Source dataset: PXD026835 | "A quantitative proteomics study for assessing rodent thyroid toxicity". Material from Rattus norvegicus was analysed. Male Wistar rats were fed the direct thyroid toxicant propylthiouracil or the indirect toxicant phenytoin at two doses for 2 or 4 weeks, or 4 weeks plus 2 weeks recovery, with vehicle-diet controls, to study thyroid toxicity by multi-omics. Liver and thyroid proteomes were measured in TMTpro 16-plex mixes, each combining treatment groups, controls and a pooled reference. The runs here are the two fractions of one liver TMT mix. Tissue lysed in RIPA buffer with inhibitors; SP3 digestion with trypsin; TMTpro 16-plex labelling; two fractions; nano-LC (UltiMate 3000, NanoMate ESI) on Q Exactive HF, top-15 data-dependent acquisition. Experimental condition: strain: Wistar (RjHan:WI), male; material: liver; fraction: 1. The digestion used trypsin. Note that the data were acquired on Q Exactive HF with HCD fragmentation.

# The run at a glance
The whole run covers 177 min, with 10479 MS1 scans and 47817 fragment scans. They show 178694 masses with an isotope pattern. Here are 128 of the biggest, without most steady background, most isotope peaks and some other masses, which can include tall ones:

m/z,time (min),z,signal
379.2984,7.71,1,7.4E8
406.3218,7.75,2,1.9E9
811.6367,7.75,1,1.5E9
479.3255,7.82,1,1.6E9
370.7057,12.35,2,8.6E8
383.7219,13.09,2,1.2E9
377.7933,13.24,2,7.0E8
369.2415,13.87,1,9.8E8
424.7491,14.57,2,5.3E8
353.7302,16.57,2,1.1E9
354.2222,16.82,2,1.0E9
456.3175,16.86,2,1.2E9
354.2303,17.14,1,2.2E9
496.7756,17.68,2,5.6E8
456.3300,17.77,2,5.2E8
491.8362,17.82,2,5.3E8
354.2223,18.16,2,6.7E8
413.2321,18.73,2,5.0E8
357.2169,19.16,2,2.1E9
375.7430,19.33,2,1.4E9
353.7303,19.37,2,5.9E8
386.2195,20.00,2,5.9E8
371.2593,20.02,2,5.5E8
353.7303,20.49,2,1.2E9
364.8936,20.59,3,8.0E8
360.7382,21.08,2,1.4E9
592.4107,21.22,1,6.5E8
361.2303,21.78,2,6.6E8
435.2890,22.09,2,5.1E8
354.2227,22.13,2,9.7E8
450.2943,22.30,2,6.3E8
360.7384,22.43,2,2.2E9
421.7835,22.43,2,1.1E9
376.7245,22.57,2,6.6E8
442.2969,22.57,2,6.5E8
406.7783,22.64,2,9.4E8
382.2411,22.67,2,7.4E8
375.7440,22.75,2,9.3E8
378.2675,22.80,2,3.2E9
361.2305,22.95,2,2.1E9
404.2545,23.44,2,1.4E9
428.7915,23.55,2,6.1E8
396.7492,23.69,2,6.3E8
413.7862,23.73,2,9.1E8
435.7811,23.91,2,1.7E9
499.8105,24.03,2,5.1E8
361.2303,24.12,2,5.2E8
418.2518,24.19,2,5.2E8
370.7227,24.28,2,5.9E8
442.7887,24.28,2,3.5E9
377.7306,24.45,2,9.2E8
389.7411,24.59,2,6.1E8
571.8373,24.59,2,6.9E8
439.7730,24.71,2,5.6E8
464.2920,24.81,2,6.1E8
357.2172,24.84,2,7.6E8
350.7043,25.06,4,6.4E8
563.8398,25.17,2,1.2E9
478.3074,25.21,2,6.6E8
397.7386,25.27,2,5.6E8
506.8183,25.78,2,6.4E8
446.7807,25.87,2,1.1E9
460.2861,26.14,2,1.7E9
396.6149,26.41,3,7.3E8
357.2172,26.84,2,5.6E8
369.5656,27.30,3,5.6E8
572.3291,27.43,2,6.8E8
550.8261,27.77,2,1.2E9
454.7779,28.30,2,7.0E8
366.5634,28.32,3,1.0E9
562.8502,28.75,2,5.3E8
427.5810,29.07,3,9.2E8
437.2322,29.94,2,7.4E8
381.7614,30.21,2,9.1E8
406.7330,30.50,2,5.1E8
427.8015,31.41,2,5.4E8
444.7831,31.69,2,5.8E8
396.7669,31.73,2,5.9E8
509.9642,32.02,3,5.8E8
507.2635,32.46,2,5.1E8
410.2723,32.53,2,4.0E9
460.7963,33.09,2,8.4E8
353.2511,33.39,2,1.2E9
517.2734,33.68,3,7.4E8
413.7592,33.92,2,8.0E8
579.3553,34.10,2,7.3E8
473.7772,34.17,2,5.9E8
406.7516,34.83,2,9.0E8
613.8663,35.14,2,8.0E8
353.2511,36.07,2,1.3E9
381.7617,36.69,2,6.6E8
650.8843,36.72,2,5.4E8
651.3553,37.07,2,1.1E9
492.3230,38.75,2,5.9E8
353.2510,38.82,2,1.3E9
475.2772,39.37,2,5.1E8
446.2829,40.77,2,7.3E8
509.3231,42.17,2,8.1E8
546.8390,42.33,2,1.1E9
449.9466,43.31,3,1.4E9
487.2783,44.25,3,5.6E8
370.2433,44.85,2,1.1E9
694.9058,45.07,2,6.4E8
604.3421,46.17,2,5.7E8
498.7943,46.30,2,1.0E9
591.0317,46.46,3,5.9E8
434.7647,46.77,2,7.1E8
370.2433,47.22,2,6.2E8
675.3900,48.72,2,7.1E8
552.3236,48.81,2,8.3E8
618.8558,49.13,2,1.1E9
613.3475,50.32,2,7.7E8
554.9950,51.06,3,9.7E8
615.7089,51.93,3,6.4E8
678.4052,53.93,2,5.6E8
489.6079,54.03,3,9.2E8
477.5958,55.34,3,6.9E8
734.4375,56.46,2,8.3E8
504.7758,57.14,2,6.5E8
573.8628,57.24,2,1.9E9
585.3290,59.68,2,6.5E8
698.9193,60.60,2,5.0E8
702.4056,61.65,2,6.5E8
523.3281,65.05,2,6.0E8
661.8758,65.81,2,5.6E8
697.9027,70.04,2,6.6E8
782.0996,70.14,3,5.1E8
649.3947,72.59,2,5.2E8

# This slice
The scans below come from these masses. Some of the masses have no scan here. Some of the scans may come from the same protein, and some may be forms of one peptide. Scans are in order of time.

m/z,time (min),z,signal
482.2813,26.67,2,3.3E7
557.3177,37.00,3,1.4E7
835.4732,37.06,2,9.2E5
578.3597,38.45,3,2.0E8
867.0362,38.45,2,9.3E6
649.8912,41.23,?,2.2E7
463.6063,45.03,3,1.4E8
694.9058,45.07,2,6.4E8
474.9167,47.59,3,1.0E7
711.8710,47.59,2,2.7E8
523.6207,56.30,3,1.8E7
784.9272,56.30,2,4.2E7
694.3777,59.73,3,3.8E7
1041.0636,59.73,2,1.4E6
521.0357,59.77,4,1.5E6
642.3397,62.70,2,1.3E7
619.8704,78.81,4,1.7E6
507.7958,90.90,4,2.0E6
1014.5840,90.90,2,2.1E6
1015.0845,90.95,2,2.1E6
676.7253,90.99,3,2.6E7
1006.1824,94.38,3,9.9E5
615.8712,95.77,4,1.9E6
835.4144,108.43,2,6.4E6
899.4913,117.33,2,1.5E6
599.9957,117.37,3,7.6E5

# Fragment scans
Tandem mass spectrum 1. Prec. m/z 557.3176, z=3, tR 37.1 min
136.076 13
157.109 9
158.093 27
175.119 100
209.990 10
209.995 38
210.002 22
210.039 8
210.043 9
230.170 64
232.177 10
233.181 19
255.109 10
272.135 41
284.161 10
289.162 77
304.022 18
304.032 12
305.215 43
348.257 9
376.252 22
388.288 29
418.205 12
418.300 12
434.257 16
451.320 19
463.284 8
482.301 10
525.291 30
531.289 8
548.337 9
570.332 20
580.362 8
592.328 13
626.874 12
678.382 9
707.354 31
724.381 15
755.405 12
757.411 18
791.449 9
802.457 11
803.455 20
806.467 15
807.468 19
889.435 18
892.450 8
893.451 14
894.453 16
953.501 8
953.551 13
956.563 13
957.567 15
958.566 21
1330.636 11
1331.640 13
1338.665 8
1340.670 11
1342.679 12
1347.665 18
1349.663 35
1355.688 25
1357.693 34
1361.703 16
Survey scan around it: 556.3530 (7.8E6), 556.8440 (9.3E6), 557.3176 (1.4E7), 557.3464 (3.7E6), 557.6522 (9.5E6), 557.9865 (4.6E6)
Rank 1: (+304.21)-ASEDK(+304.21)LENR
Assignment confidence: 99%
From: Betaine--homocysteine S-methyltransferase 1 (Bhmt, O09171)
Peaks accounted for: [(175.12, "y1"), (289.16, "y2"), (418.21, "y3"), (531.29, "y4"), (482.30, "y5^2"), (376.25, "b1"), (463.28, "b2"), (592.33, "b3"), (707.35, "b4"), (570.33, "b5^2"), (626.87, "b6^2"), (157.11, "y1-H2O"), (158.09, "y1-NH3"), (272.14, "y2-NH3"), (348.26, "a1"), (305.22, "cleaved tag")]

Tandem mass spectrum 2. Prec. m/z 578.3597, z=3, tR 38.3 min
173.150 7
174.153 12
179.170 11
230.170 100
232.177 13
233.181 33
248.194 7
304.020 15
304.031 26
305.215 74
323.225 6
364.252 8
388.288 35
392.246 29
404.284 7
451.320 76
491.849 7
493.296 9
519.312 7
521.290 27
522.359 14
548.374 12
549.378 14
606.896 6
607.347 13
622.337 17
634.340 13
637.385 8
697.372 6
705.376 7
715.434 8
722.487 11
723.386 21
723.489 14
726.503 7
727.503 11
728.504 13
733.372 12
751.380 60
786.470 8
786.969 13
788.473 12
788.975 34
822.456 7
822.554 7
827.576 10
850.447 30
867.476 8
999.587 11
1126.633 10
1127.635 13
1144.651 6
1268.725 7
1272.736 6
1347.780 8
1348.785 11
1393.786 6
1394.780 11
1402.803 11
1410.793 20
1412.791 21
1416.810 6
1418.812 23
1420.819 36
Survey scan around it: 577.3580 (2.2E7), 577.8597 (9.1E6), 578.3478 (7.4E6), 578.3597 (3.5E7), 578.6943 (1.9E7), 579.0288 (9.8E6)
Rank 1: (+304.21)-SETEVK(+304.21)K(+304.21)
Assignment confidence: 99%
From: Betaine--homocysteine S-methyltransferase 1 (Bhmt, O09171)
Peaks accounted for: [(451.32, "y1"), (491.85, "y3^2"), (606.90, "y5^2"), (392.25, "b1"), (521.29, "b2"), (622.34, "b3"), (751.38, "b4"), (850.45, "b5"), (733.37, "b4-H2O"), (364.25, "a1"), (493.30, "a2"), (723.39, "a4"), (822.46, "a5"), (305.22, "cleaved tag")]

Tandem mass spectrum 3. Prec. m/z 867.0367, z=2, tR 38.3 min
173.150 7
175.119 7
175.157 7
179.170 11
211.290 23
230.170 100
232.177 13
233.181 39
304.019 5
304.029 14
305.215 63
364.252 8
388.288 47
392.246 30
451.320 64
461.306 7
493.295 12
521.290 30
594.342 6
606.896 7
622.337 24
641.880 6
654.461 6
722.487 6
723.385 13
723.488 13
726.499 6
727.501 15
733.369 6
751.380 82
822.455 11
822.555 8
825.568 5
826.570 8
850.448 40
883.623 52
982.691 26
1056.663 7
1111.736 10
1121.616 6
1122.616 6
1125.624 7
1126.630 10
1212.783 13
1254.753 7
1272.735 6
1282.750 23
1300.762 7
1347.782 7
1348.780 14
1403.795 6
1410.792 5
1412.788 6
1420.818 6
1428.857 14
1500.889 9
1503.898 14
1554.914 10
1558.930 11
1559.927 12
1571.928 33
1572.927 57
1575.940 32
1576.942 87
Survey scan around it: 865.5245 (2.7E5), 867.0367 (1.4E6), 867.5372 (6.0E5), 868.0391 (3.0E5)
Same neutral mass as scan 2, in a different charge state and at about the same time. The peaks in common include scan 2's b1, b2, b3, b4, b5, y1 and y5^2.
Rank 1: (+304.21)-SETEVK(+304.21)K(+304.21)
Assignment confidence: 99%
From: Betaine--homocysteine S-methyltransferase 1 (Bhmt, O09171)
Peaks accounted for: [(451.32, "y1"), (883.62, "y2"), (982.69, "y3"), (1111.74, "y4"), (1212.78, "y5"), (606.90, "y5^2"), (392.25, "b1"), (521.29, "b2"), (622.34, "b3"), (751.38, "b4"), (850.45, "b5"), (1282.75, "b6"), (641.88, "b6^2"), (733.37, "b4-H2O"), (364.25, "a1"), (493.30, "a2"), (594.34, "a3"), (723.39, "a4"), (822.46, "a5"), (1254.75, "a6"), (305.22, "cleaved tag")]

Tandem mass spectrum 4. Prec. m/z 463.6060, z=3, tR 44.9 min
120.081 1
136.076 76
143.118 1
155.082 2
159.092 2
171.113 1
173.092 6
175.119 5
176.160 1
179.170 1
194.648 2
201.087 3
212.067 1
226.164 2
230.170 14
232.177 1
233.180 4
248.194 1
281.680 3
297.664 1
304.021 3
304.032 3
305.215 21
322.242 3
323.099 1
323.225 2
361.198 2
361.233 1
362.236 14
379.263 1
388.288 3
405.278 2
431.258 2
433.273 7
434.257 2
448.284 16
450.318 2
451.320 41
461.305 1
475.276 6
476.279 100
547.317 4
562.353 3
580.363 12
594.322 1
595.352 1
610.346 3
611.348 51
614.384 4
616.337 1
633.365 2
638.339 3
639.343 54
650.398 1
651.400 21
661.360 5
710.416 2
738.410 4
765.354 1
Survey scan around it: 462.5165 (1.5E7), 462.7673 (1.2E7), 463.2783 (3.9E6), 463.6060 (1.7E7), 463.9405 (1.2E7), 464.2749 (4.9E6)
Rank 1: (+304.21)-GNYVAEK(+304.21)
Assignment confidence: 99%
From: Betaine--homocysteine S-methyltransferase 1 (Bhmt, O09171)
Peaks accounted for: [(451.32, "y1"), (226.16, "y1^2"), (580.36, "y2"), (651.40, "y3"), (362.24, "b1"), (476.28, "b2"), (639.34, "b3"), (738.41, "b4"), (562.35, "y2-H2O"), (281.68, "y2-H2O^2"), (448.28, "a2"), (611.35, "a3"), (710.42, "a4"), (143.12, "int. VA-CO"), (171.11, "int. VA"), (173.09, "int. AE-CO"), (201.09, "int. AE"), (136.08, "Imm-Y"), (305.22, "cleaved tag")]

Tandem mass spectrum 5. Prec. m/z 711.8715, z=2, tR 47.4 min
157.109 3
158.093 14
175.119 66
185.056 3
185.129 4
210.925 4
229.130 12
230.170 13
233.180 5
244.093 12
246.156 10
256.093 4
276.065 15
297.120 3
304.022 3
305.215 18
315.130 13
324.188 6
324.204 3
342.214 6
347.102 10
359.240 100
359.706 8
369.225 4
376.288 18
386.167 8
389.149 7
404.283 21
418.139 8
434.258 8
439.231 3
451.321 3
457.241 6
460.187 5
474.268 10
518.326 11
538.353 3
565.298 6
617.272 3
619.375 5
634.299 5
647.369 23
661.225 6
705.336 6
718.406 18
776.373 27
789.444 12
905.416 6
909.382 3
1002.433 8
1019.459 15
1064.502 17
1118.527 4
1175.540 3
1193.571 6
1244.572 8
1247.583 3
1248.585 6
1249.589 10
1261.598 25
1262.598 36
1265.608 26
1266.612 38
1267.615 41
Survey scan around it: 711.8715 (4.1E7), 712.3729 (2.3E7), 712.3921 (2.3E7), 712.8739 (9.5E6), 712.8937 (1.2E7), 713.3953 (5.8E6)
Rank 1: (+304.21)-VNEAAC(+57.02)DIAR
Assignment confidence: 99%
From: Betaine--homocysteine S-methyltransferase 1 (Bhmt, O09171)
Peaks accounted for: [(175.12, "y1"), (246.16, "y2"), (359.24, "y3"), (474.27, "y4"), (634.30, "y5"), (705.34, "y6"), (776.37, "y7"), (905.42, "y8"), (1019.46, "y9"), (404.28, "b1"), (518.33, "b2"), (647.37, "b3"), (718.41, "b4"), (789.44, "b5"), (1064.50, "b7"), (157.11, "y1-H2O"), (158.09, "y1-NH3"), (229.13, "y2-NH3"), (342.21, "y3-NH3"), (457.24, "y4-NH3"), (617.27, "y5-NH3"), (1002.43, "y9-NH3"), (376.29, "a1"), (619.38, "a3"), (185.13, "int. IA"), (244.09, "int. NE"), (276.07, "int. C(+57.02)D"), (297.12, "int. NEA-H2O"), (315.13, "int. NEA"), (347.10, "int. AC(+57.02)D"), (386.17, "int. NEAA"), (389.15, "int. C(+57.02)DI"), (418.14, "int. AAC(+57.02)D"), (460.19, "int. AC(+57.02)DI"), (305.22, "cleaved tag")]

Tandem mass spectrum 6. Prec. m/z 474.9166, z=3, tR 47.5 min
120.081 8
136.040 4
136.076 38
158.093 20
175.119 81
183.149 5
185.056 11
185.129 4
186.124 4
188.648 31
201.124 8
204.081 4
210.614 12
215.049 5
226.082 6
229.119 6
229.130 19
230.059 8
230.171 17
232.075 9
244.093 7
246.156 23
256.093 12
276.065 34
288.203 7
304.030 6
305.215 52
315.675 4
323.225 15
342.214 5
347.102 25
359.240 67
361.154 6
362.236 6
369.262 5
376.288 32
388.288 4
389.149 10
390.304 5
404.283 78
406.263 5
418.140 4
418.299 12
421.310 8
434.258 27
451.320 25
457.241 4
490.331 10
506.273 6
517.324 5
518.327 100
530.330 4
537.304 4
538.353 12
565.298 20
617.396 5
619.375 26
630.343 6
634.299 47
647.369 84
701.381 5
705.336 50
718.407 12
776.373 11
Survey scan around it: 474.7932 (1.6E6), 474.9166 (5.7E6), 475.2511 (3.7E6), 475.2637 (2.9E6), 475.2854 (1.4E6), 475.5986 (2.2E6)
The same neutral mass as scan 5, in a different charge state and at about the same time. The peaks in common include that scan's b3, b4, y1, y2, y3, y5, y6 and y7.
Rank 1: (+304.21)-VNEAAC(+57.02)DIAR
Assignment confidence: 99%
From: Betaine--homocysteine S-methyltransferase 1 (Bhmt, O09171)
Peaks accounted for: [(175.12, "y1"), (246.16, "y2"), (359.24, "y3"), (634.30, "y5"), (705.34, "y6"), (776.37, "y7"), (404.28, "b1"), (518.33, "b2"), (647.37, "b3"), (718.41, "b4"), (158.09, "y1-NH3"), (229.13, "y2-NH3"), (342.21, "y3-NH3"), (457.24, "y4-NH3"), (630.34, "b3-NH3"), (701.38, "b4-NH3"), (376.29, "a1"), (490.33, "a2"), (619.38, "a3"), (185.13, "int. IA"), (201.12, "int. DI-CO"), (204.08, "int. AC(+57.02)-CO"), (226.08, "int. NE-H2O"), (229.12, "int. DI"), (232.08, "int. AC(+57.02)"), (244.09, "int. NE"), (276.07, "int. C(+57.02)D"), (347.10, "int. AC(+57.02)D"), (389.15, "int. C(+57.02)DI"), (418.14, "int. AAC(+57.02)D"), (305.22, "cleaved tag")]

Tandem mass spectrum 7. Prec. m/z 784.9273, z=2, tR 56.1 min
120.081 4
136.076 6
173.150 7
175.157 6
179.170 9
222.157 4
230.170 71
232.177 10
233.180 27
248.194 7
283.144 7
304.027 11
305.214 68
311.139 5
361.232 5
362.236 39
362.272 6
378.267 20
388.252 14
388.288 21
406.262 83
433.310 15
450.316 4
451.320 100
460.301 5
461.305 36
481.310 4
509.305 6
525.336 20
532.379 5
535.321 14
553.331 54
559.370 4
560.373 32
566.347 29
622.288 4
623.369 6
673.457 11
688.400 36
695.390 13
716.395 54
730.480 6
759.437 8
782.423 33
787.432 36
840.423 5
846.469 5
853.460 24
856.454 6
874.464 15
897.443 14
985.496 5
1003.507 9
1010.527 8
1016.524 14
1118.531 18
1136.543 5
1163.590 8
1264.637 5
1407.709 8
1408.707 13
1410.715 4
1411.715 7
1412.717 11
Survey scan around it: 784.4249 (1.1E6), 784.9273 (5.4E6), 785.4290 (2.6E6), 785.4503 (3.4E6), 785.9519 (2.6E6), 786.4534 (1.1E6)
Rank 1: (+304.21)-TFYASEDK(+304.21)
Assignment confidence: 99%
From: Betaine--homocysteine S-methyltransferase 1 (Bhmt, O09171)
Peaks accounted for: [(451.32, "y1"), (566.35, "y2"), (695.39, "y3"), (782.42, "y4"), (853.46, "y5"), (1016.52, "y6"), (1163.59, "y7"), (406.26, "b1"), (553.33, "b2"), (716.40, "b3"), (787.43, "b4"), (874.46, "b5"), (1003.51, "b6"), (1118.53, "b7"), (433.31, "y1-H2O"), (535.32, "b2-H2O"), (856.45, "b5-H2O"), (985.50, "b6-H2O"), (378.27, "a1"), (525.34, "a2"), (688.40, "a3"), (759.44, "a4"), (846.47, "a5"), (283.14, "int. FY-CO"), (311.14, "int. FY"), (120.08, "Imm-F"), (136.08, "Imm-Y"), (305.21, "cleaved tag")]

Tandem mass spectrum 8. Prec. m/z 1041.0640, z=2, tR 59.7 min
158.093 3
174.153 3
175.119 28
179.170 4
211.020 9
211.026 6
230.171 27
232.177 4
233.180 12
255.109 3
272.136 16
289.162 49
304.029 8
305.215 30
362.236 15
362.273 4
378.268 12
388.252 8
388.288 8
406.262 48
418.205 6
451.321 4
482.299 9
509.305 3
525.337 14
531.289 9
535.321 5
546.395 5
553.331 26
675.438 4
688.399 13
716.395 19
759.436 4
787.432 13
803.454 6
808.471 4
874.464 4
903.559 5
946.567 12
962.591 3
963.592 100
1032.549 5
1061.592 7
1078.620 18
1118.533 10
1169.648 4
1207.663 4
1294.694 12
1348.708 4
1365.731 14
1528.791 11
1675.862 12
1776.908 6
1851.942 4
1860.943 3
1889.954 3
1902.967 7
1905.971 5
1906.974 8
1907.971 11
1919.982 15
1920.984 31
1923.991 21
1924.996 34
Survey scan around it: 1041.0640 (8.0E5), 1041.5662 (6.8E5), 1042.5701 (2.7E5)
Relative to scan 1, the neutral mass is about 411.18 Da heavier. Shared peaks include that scan's y1, y2, y3 and y4. Moved by the same mass: scan 1's b1 to 787.43 (b4 here), b2 to 874.46 (b5 here), b4 to 1118.53 (b7 here).
Rank 1: (+304.21)-TFYASEDK(+304.21)LENR
Assignment confidence: 99%
From: Betaine--homocysteine S-methyltransferase 1 (Bhmt, O09171)
Peaks accounted for: [(175.12, "y1"), (289.16, "y2"), (418.21, "y3"), (531.29, "y4"), (963.59, "y5"), (1078.62, "y6"), (1207.66, "y7"), (1294.69, "y8"), (1365.73, "y9"), (1528.79, "y10"), (1675.86, "y11"), (406.26, "b1"), (553.33, "b2"), (716.40, "b3"), (787.43, "b4"), (874.46, "b5"), (1118.53, "b7"), (158.09, "y1-NH3"), (272.14, "y2-NH3"), (946.57, "y5-NH3"), (1061.59, "y6-NH3"), (1348.71, "y9-NH3"), (535.32, "b2-H2O"), (378.27, "a1"), (525.34, "a2"), (688.40, "a3"), (759.44, "a4"), (1032.55, "precursor-NH3^2"), (546.40, "int. K(+304.21)L"), (675.44, "int. K(+304.21)LE"), (305.22, "cleaved tag")]

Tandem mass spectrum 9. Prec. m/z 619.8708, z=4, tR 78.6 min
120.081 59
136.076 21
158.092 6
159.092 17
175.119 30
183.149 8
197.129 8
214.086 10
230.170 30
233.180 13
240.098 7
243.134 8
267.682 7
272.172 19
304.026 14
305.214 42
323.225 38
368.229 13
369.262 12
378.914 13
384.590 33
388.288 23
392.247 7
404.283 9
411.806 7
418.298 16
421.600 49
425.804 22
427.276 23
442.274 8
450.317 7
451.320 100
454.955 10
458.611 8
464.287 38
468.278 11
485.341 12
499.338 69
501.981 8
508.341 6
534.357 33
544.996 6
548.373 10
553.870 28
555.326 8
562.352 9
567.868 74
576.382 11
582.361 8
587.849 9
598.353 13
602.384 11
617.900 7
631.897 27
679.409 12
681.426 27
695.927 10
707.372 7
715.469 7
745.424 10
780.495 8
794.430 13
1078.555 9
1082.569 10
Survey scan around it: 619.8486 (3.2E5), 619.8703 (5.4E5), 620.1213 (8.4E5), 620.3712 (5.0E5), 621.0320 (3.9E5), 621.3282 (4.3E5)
Rank 1: (+304.21)-K(+304.21)IFHQQLEVFM(+15.99)K(+304.21)
Assignment confidence: 99%
From: Betaine--homocysteine S-methyltransferase 1 (Bhmt, O09171)
Peaks accounted for: [(451.32, "y1"), (598.35, "y2"), (745.42, "y3"), (369.26, "b1^2"), (425.80, "b2^2"), (499.34, "b3^2"), (567.87, "b4^2"), (378.91, "b4^3"), (631.90, "b5^2"), (421.60, "b5^3"), (695.93, "b6^2"), (464.29, "b6^3"), (501.98, "b7^3"), (545.00, "b8^3"), (534.36, "y2-CH4SO"), (681.43, "y3-CH4SO"), (780.50, "y4-CH4SO"), (243.13, "int. LE"), (120.08, "Imm-F"), (305.21, "cleaved tag")]

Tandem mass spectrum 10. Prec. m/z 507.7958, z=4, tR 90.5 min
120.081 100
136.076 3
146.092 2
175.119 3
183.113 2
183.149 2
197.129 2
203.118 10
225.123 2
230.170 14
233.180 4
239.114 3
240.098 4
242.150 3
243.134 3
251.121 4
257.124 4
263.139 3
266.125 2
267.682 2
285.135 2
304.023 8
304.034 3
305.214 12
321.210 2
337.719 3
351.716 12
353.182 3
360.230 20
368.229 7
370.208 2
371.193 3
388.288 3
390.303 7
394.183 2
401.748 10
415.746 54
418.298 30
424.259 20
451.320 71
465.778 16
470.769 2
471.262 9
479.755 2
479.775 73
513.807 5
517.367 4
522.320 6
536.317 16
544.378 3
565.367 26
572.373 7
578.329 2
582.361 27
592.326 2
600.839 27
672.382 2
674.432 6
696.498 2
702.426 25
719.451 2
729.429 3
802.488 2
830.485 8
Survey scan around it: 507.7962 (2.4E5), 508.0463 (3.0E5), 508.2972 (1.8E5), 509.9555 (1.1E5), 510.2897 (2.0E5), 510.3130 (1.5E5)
Rank 1: (+304.21)-IFHQQLEVFMK(+304.21)
Assignment confidence: 99%
From: Betaine--homocysteine S-methyltransferase 1 (Bhmt, O09171)
Peaks accounted for: [(451.32, "y1"), (582.36, "y2"), (729.43, "y3"), (418.30, "b1"), (565.37, "b2"), (702.43, "b3"), (351.72, "b3^2"), (830.49, "b4"), (415.75, "b4^2"), (479.78, "b5^2"), (536.32, "b6^2"), (600.84, "b7^2"), (470.77, "b5-H2O^2"), (471.26, "b5-NH3^2"), (592.33, "b7-NH3^2"), (390.30, "a1"), (674.43, "a3"), (802.49, "a4"), (225.12, "int. LE-H2O"), (242.15, "int. QL"), (243.13, "int. LE"), (257.12, "int. QQ"), (266.13, "int. HQ"), (285.14, "int. FH"), (353.18, "int. QLE-H2O"), (370.21, "int. QQL"), (371.19, "int. QLE"), (394.18, "int. HQQ"), (120.08, "Imm-F"), (305.21, "cleaved tag")]

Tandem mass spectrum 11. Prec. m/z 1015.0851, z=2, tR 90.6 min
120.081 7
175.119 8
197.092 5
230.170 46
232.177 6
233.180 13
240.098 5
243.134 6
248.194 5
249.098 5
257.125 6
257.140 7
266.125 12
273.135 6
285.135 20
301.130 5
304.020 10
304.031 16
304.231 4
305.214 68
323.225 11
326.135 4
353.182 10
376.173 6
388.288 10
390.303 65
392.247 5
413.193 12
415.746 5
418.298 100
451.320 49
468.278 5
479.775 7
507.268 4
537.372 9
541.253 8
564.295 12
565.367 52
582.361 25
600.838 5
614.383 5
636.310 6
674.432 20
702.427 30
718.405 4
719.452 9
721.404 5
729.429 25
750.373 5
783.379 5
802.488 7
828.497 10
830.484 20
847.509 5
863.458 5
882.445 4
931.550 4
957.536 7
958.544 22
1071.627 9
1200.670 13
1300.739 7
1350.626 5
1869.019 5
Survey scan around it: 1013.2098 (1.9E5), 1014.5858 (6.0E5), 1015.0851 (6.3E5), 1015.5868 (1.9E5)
Rank 1: (+304.21)-IFHQQLEVFMK(+304.21) isolated at M+1
Assignment confidence: 99%
From: Betaine--homocysteine S-methyltransferase 1 (Bhmt, O09171)
Peaks accounted for: [(451.32, "y1"), (582.36, "y2"), (729.43, "y3"), (828.50, "y4"), (957.54, "y5"), (418.30, "b1"), (565.37, "b2"), (702.43, "b3"), (830.48, "b4"), (958.54, "b5"), (479.78, "b5^2"), (1071.63, "b6"), (1200.67, "b7"), (600.84, "b7^2"), (390.30, "a1"), (537.37, "a2"), (674.43, "a3"), (802.49, "a4"), (243.13, "int. LE"), (257.13, "int. QQ"), (257.14, "int. FH-CO"), (266.13, "int. HQ"), (285.14, "int. FH"), (413.19, "int. FHQ"), (507.27, "int. HQQL"), (541.25, "int. FHQQ"), (120.08, "Imm-F"), (305.21, "cleaved tag")]

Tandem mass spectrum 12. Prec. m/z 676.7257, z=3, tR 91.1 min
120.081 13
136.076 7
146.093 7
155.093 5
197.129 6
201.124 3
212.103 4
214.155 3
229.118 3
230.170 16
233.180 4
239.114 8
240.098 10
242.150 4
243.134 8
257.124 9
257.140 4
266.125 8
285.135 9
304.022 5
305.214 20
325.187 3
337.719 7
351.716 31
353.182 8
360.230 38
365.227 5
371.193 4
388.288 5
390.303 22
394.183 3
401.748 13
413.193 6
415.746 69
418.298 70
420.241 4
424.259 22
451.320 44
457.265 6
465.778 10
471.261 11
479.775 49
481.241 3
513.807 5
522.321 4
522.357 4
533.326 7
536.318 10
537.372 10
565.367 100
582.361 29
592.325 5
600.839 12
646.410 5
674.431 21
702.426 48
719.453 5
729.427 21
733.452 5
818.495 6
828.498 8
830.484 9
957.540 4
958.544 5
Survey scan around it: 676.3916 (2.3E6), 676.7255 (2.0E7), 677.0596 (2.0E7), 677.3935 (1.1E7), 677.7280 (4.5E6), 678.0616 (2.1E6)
The same neutral mass as scan 10, in a different charge state. Recurring here: that scan's b4, b4^2, b5^2, b6^2, b7^2, y1, y2 and y3.
Rank 1: (+304.21)-IFHQQLEVFMK(+304.21)
Assignment confidence: 99%
From: Betaine--homocysteine S-methyltransferase 1 (Bhmt, O09171)
Peaks accounted for: [(451.32, "y1"), (582.36, "y2"), (729.43, "y3"), (828.50, "y4"), (957.54, "y5"), (418.30, "b1"), (565.37, "b2"), (702.43, "b3"), (351.72, "b3^2"), (830.48, "b4"), (415.75, "b4^2"), (958.54, "b5"), (479.78, "b5^2"), (536.32, "b6^2"), (600.84, "b7^2"), (471.26, "b5-NH3^2"), (592.33, "b7-NH3^2"), (390.30, "a1"), (537.37, "a2"), (674.43, "a3"), (201.12, "int. EV-CO"), (214.16, "int. QL-CO"), (229.12, "int. EV"), (242.15, "int. QL"), (243.13, "int. LE"), (257.12, "int. QQ"), (257.14, "int. FH-CO"), (266.13, "int. HQ"), (285.14, "int. FH"), (353.18, "int. QLE-H2O"), (371.19, "int. QLE"), (394.18, "int. HQQ"), (413.19, "int. FHQ"), (120.08, "Imm-F"), (305.21, "cleaved tag")]

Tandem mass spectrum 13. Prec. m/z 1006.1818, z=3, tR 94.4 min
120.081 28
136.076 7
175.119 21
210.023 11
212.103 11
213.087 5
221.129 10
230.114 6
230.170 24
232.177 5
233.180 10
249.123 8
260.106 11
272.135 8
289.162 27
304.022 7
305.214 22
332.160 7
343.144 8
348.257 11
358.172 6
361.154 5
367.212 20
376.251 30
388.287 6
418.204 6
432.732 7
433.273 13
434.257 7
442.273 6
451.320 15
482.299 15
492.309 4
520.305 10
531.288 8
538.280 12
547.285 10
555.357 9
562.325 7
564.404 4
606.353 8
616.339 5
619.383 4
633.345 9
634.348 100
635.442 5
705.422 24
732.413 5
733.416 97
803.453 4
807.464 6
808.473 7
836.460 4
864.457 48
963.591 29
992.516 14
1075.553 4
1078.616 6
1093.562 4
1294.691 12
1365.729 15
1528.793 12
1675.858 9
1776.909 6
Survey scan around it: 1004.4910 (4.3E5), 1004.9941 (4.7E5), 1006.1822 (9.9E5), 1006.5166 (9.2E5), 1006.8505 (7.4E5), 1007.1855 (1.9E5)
Compared with scan 8, this peptide measures about 935.41 Da heavier. Shared peaks include that scan's y3, y4, y5, y6, y8, y9, y10 and y11.
Rank 1: (+304.21)-AGSNVMQTFTFYASEDK(+304.21)LENR
Assignment confidence: 99%
From: Betaine--homocysteine S-methyltransferase 1 (Bhmt, O09171)
Peaks accounted for: [(175.12, "y1"), (289.16, "y2"), (418.20, "y3"), (531.29, "y4"), (963.59, "y5"), (482.30, "y5^2"), (1078.62, "y6"), (1294.69, "y8"), (1365.73, "y9"), (1528.79, "y10"), (1675.86, "y11"), (1776.91, "y12"), (376.25, "b1"), (433.27, "b2"), (520.31, "b3"), (634.35, "b4"), (733.42, "b5"), (864.46, "b6"), (992.52, "b7"), (1093.56, "b8"), (272.14, "y2-NH3"), (616.34, "b4-H2O"), (1075.55, "b8-H2O"), (348.26, "a1"), (492.31, "a3"), (606.35, "a4"), (705.42, "a5"), (836.46, "a6"), (212.10, "int. QT-H2O"), (221.13, "int. TF-CO"), (230.11, "int. QT"), (249.12, "int. TF"), (260.11, "int. MQ"), (343.14, "int. MQT-H2O"), (358.17, "int. GSNV"), (361.15, "int. MQT"), (120.08, "Imm-F"), (136.08, "Imm-Y"), (305.21, "cleaved tag")]

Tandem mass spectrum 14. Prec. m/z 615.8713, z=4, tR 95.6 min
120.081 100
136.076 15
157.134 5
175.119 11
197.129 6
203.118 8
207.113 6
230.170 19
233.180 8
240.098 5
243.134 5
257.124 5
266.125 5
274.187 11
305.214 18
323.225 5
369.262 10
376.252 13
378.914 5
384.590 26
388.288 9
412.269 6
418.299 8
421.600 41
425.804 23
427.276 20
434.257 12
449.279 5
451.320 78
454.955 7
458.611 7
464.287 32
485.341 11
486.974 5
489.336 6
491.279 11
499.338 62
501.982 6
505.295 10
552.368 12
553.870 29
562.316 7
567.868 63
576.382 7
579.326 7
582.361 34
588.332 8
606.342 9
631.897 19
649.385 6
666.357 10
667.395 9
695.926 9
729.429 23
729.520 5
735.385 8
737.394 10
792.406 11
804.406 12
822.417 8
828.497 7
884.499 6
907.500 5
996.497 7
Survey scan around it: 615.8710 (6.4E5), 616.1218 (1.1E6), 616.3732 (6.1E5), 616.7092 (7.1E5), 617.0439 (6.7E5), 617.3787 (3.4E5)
Against scan 9, the neutral mass is about 16.00 Da lighter. Recurring here: scan 9's b4^2, b4^3, b5^2, b5^3, b6^2, b6^3, b7^3 and y1. Shifted by that mass: scan 9's y2 to 582.36, y3 to 729.43.
Rank 1: (+304.21)-K(+304.21)IFHQQLEVFMK(+304.21)
Assignment confidence: 99%
From: Betaine--homocysteine S-methyltransferase 1 (Bhmt, O09171)
Peaks accounted for: [(451.32, "y1"), (582.36, "y2"), (729.43, "y3"), (828.50, "y4"), (369.26, "b1^2"), (425.80, "b2^2"), (499.34, "b3^2"), (567.87, "b4^2"), (378.91, "b4^3"), (631.90, "b5^2"), (421.60, "b5^3"), (695.93, "b6^2"), (464.29, "b6^3"), (501.98, "b7^3"), (243.13, "int. LE"), (257.12, "int. QQ"), (266.13, "int. HQ"), (120.08, "Imm-F"), (305.21, "cleaved tag")]

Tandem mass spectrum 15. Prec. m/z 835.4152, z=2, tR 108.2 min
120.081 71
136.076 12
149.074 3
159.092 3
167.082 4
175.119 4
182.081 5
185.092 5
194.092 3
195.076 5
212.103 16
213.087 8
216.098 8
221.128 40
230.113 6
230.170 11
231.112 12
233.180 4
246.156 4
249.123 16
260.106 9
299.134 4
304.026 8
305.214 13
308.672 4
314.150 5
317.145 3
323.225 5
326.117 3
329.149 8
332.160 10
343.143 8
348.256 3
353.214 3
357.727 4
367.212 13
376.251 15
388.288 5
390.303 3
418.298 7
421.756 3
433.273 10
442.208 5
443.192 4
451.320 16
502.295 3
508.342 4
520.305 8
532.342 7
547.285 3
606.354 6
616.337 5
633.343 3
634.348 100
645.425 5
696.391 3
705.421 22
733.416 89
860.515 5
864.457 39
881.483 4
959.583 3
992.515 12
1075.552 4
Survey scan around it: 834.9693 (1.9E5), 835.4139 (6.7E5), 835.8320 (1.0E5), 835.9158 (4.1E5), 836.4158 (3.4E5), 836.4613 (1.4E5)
Relative to scan 13, this peptide measures about 1346.71 Da lighter. Shared peaks include that scan's b1, b2, b3, b4, b5, b6 and b7. Moved by the same mass: scan 13's y10 to 182.08 (y1 here), y11 to 329.15 (y2 here).
Rank 1: (+304.21)-AGSNVMQTFTFY
Assignment confidence: 99%
From: Betaine--homocysteine S-methyltransferase 1 (Bhmt, O09171)
Peaks accounted for: [(182.08, "y1"), (329.15, "y2"), (376.25, "b1"), (433.27, "b2"), (520.31, "b3"), (634.35, "b4"), (733.42, "b5"), (864.46, "b6"), (992.52, "b7"), (502.30, "b3-H2O"), (616.34, "b4-H2O"), (1075.55, "b8-H2O"), (348.26, "a1"), (606.35, "a4"), (705.42, "a5"), (212.10, "int. QT-H2O"), (221.13, "int. TF-CO"), (230.11, "int. QT"), (231.11, "int. TF-H2O"), (249.12, "int. TF"), (260.11, "int. MQ"), (120.08, "Imm-F"), (136.08, "Imm-Y"), (305.21, "cleaved tag")]

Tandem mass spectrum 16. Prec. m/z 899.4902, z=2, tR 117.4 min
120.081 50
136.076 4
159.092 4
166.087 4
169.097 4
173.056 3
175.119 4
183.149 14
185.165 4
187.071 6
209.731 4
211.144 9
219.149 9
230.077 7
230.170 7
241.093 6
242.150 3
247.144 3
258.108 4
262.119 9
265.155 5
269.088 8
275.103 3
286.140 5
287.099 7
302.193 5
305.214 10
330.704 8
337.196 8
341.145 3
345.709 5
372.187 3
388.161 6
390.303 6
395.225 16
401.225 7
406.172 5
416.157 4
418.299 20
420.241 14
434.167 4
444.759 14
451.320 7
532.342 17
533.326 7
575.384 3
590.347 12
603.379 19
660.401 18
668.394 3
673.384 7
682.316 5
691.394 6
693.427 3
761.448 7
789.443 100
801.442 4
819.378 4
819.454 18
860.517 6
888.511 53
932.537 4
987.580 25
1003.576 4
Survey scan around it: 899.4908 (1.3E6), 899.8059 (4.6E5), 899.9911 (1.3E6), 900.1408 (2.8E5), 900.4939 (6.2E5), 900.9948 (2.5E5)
Rank 1: (+304.21)-LNAGEVVIGDGGFVF
Assignment confidence: 99%
From: Betaine--homocysteine S-methyltransferase 1 (Bhmt, O09171)
Peaks accounted for: [(166.09, "y1"), (265.16, "y2"), (418.30, "b1"), (532.34, "b2"), (603.38, "b3"), (660.40, "b4"), (789.44, "b5"), (888.51, "b6"), (987.58, "b7"), (247.14, "y2-H2O"), (390.30, "a1"), (575.38, "a3"), (761.45, "a5"), (860.52, "a6"), (173.06, "int. GD"), (187.07, "int. GE"), (230.08, "int. GDG"), (258.11, "int. AGE"), (262.12, "int. GGF"), (286.14, "int. GEV"), (287.10, "int. GDGG"), (120.08, "Imm-F"), (305.21, "cleaved tag")]

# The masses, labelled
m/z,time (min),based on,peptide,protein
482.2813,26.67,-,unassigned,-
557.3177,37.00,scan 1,(+304.21)-ASEDK(+304.21)LENR,Bhmt
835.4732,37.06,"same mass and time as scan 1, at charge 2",(+304.21)-ASEDK(+304.21)LENR,Bhmt
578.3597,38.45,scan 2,(+304.21)-SETEVK(+304.21)K(+304.21),Bhmt
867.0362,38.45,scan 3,(+304.21)-SETEVK(+304.21)K(+304.21),Bhmt
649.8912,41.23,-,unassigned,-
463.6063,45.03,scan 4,(+304.21)-GNYVAEK(+304.21),Bhmt
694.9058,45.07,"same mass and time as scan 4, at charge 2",(+304.21)-GNYVAEK(+304.21),Bhmt
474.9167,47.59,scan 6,(+304.21)-VNEAAC(+57.02)DIAR,Bhmt
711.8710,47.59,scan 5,(+304.21)-VNEAAC(+57.02)DIAR,Bhmt
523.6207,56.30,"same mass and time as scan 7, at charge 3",(+304.21)-TFYASEDK(+304.21),Bhmt
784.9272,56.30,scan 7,(+304.21)-TFYASEDK(+304.21),Bhmt
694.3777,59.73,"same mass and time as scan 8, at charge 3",(+304.21)-TFYASEDK(+304.21)LENR,Bhmt
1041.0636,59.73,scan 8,(+304.21)-TFYASEDK(+304.21)LENR,Bhmt
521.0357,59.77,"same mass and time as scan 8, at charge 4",(+304.21)-TFYASEDK(+304.21)LENR,Bhmt
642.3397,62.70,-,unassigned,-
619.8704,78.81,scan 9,(+304.21)-K(+304.21)IFHQQLEVFM(+15.99)K(+304.21),Bhmt
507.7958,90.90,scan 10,(+304.21)-IFHQQLEVFMK(+304.21),Bhmt
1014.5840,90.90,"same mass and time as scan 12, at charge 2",(+304.21)-IFHQQLEVFMK(+304.21),Bhmt
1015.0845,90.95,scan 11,(+304.21)-IFHQQLEVFMK(+304.21) isolated at M+1,Bhmt
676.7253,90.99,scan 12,(+304.21)-IFHQQLEVFMK(+304.21),Bhmt
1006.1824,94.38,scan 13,(+304.21)-AGSNVMQTFTFYASEDK(+304.21)LENR,Bhmt
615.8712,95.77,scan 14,(+304.21)-K(+304.21)IFHQQLEVFMK(+304.21),Bhmt
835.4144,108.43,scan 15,(+304.21)-AGSNVMQTFTFY,Bhmt
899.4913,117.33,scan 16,(+304.21)-LNAGEVVIGDGGFVF,Bhmt
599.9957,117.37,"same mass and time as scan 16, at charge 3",(+304.21)-LNAGEVVIGDGGFVF,Bhmt

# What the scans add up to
- Scans 1, 2, 3, 4, 5, 6, 7, 8, 9, 10, 11, 12, 13, 14, 15 and 16: 11 peptides of Betaine--homocysteine S-methyltransferase 1 (Bhmt, O09171). These scans cover residues 17-31, 66-93, 99-108 and 133-150 of its 407 residues.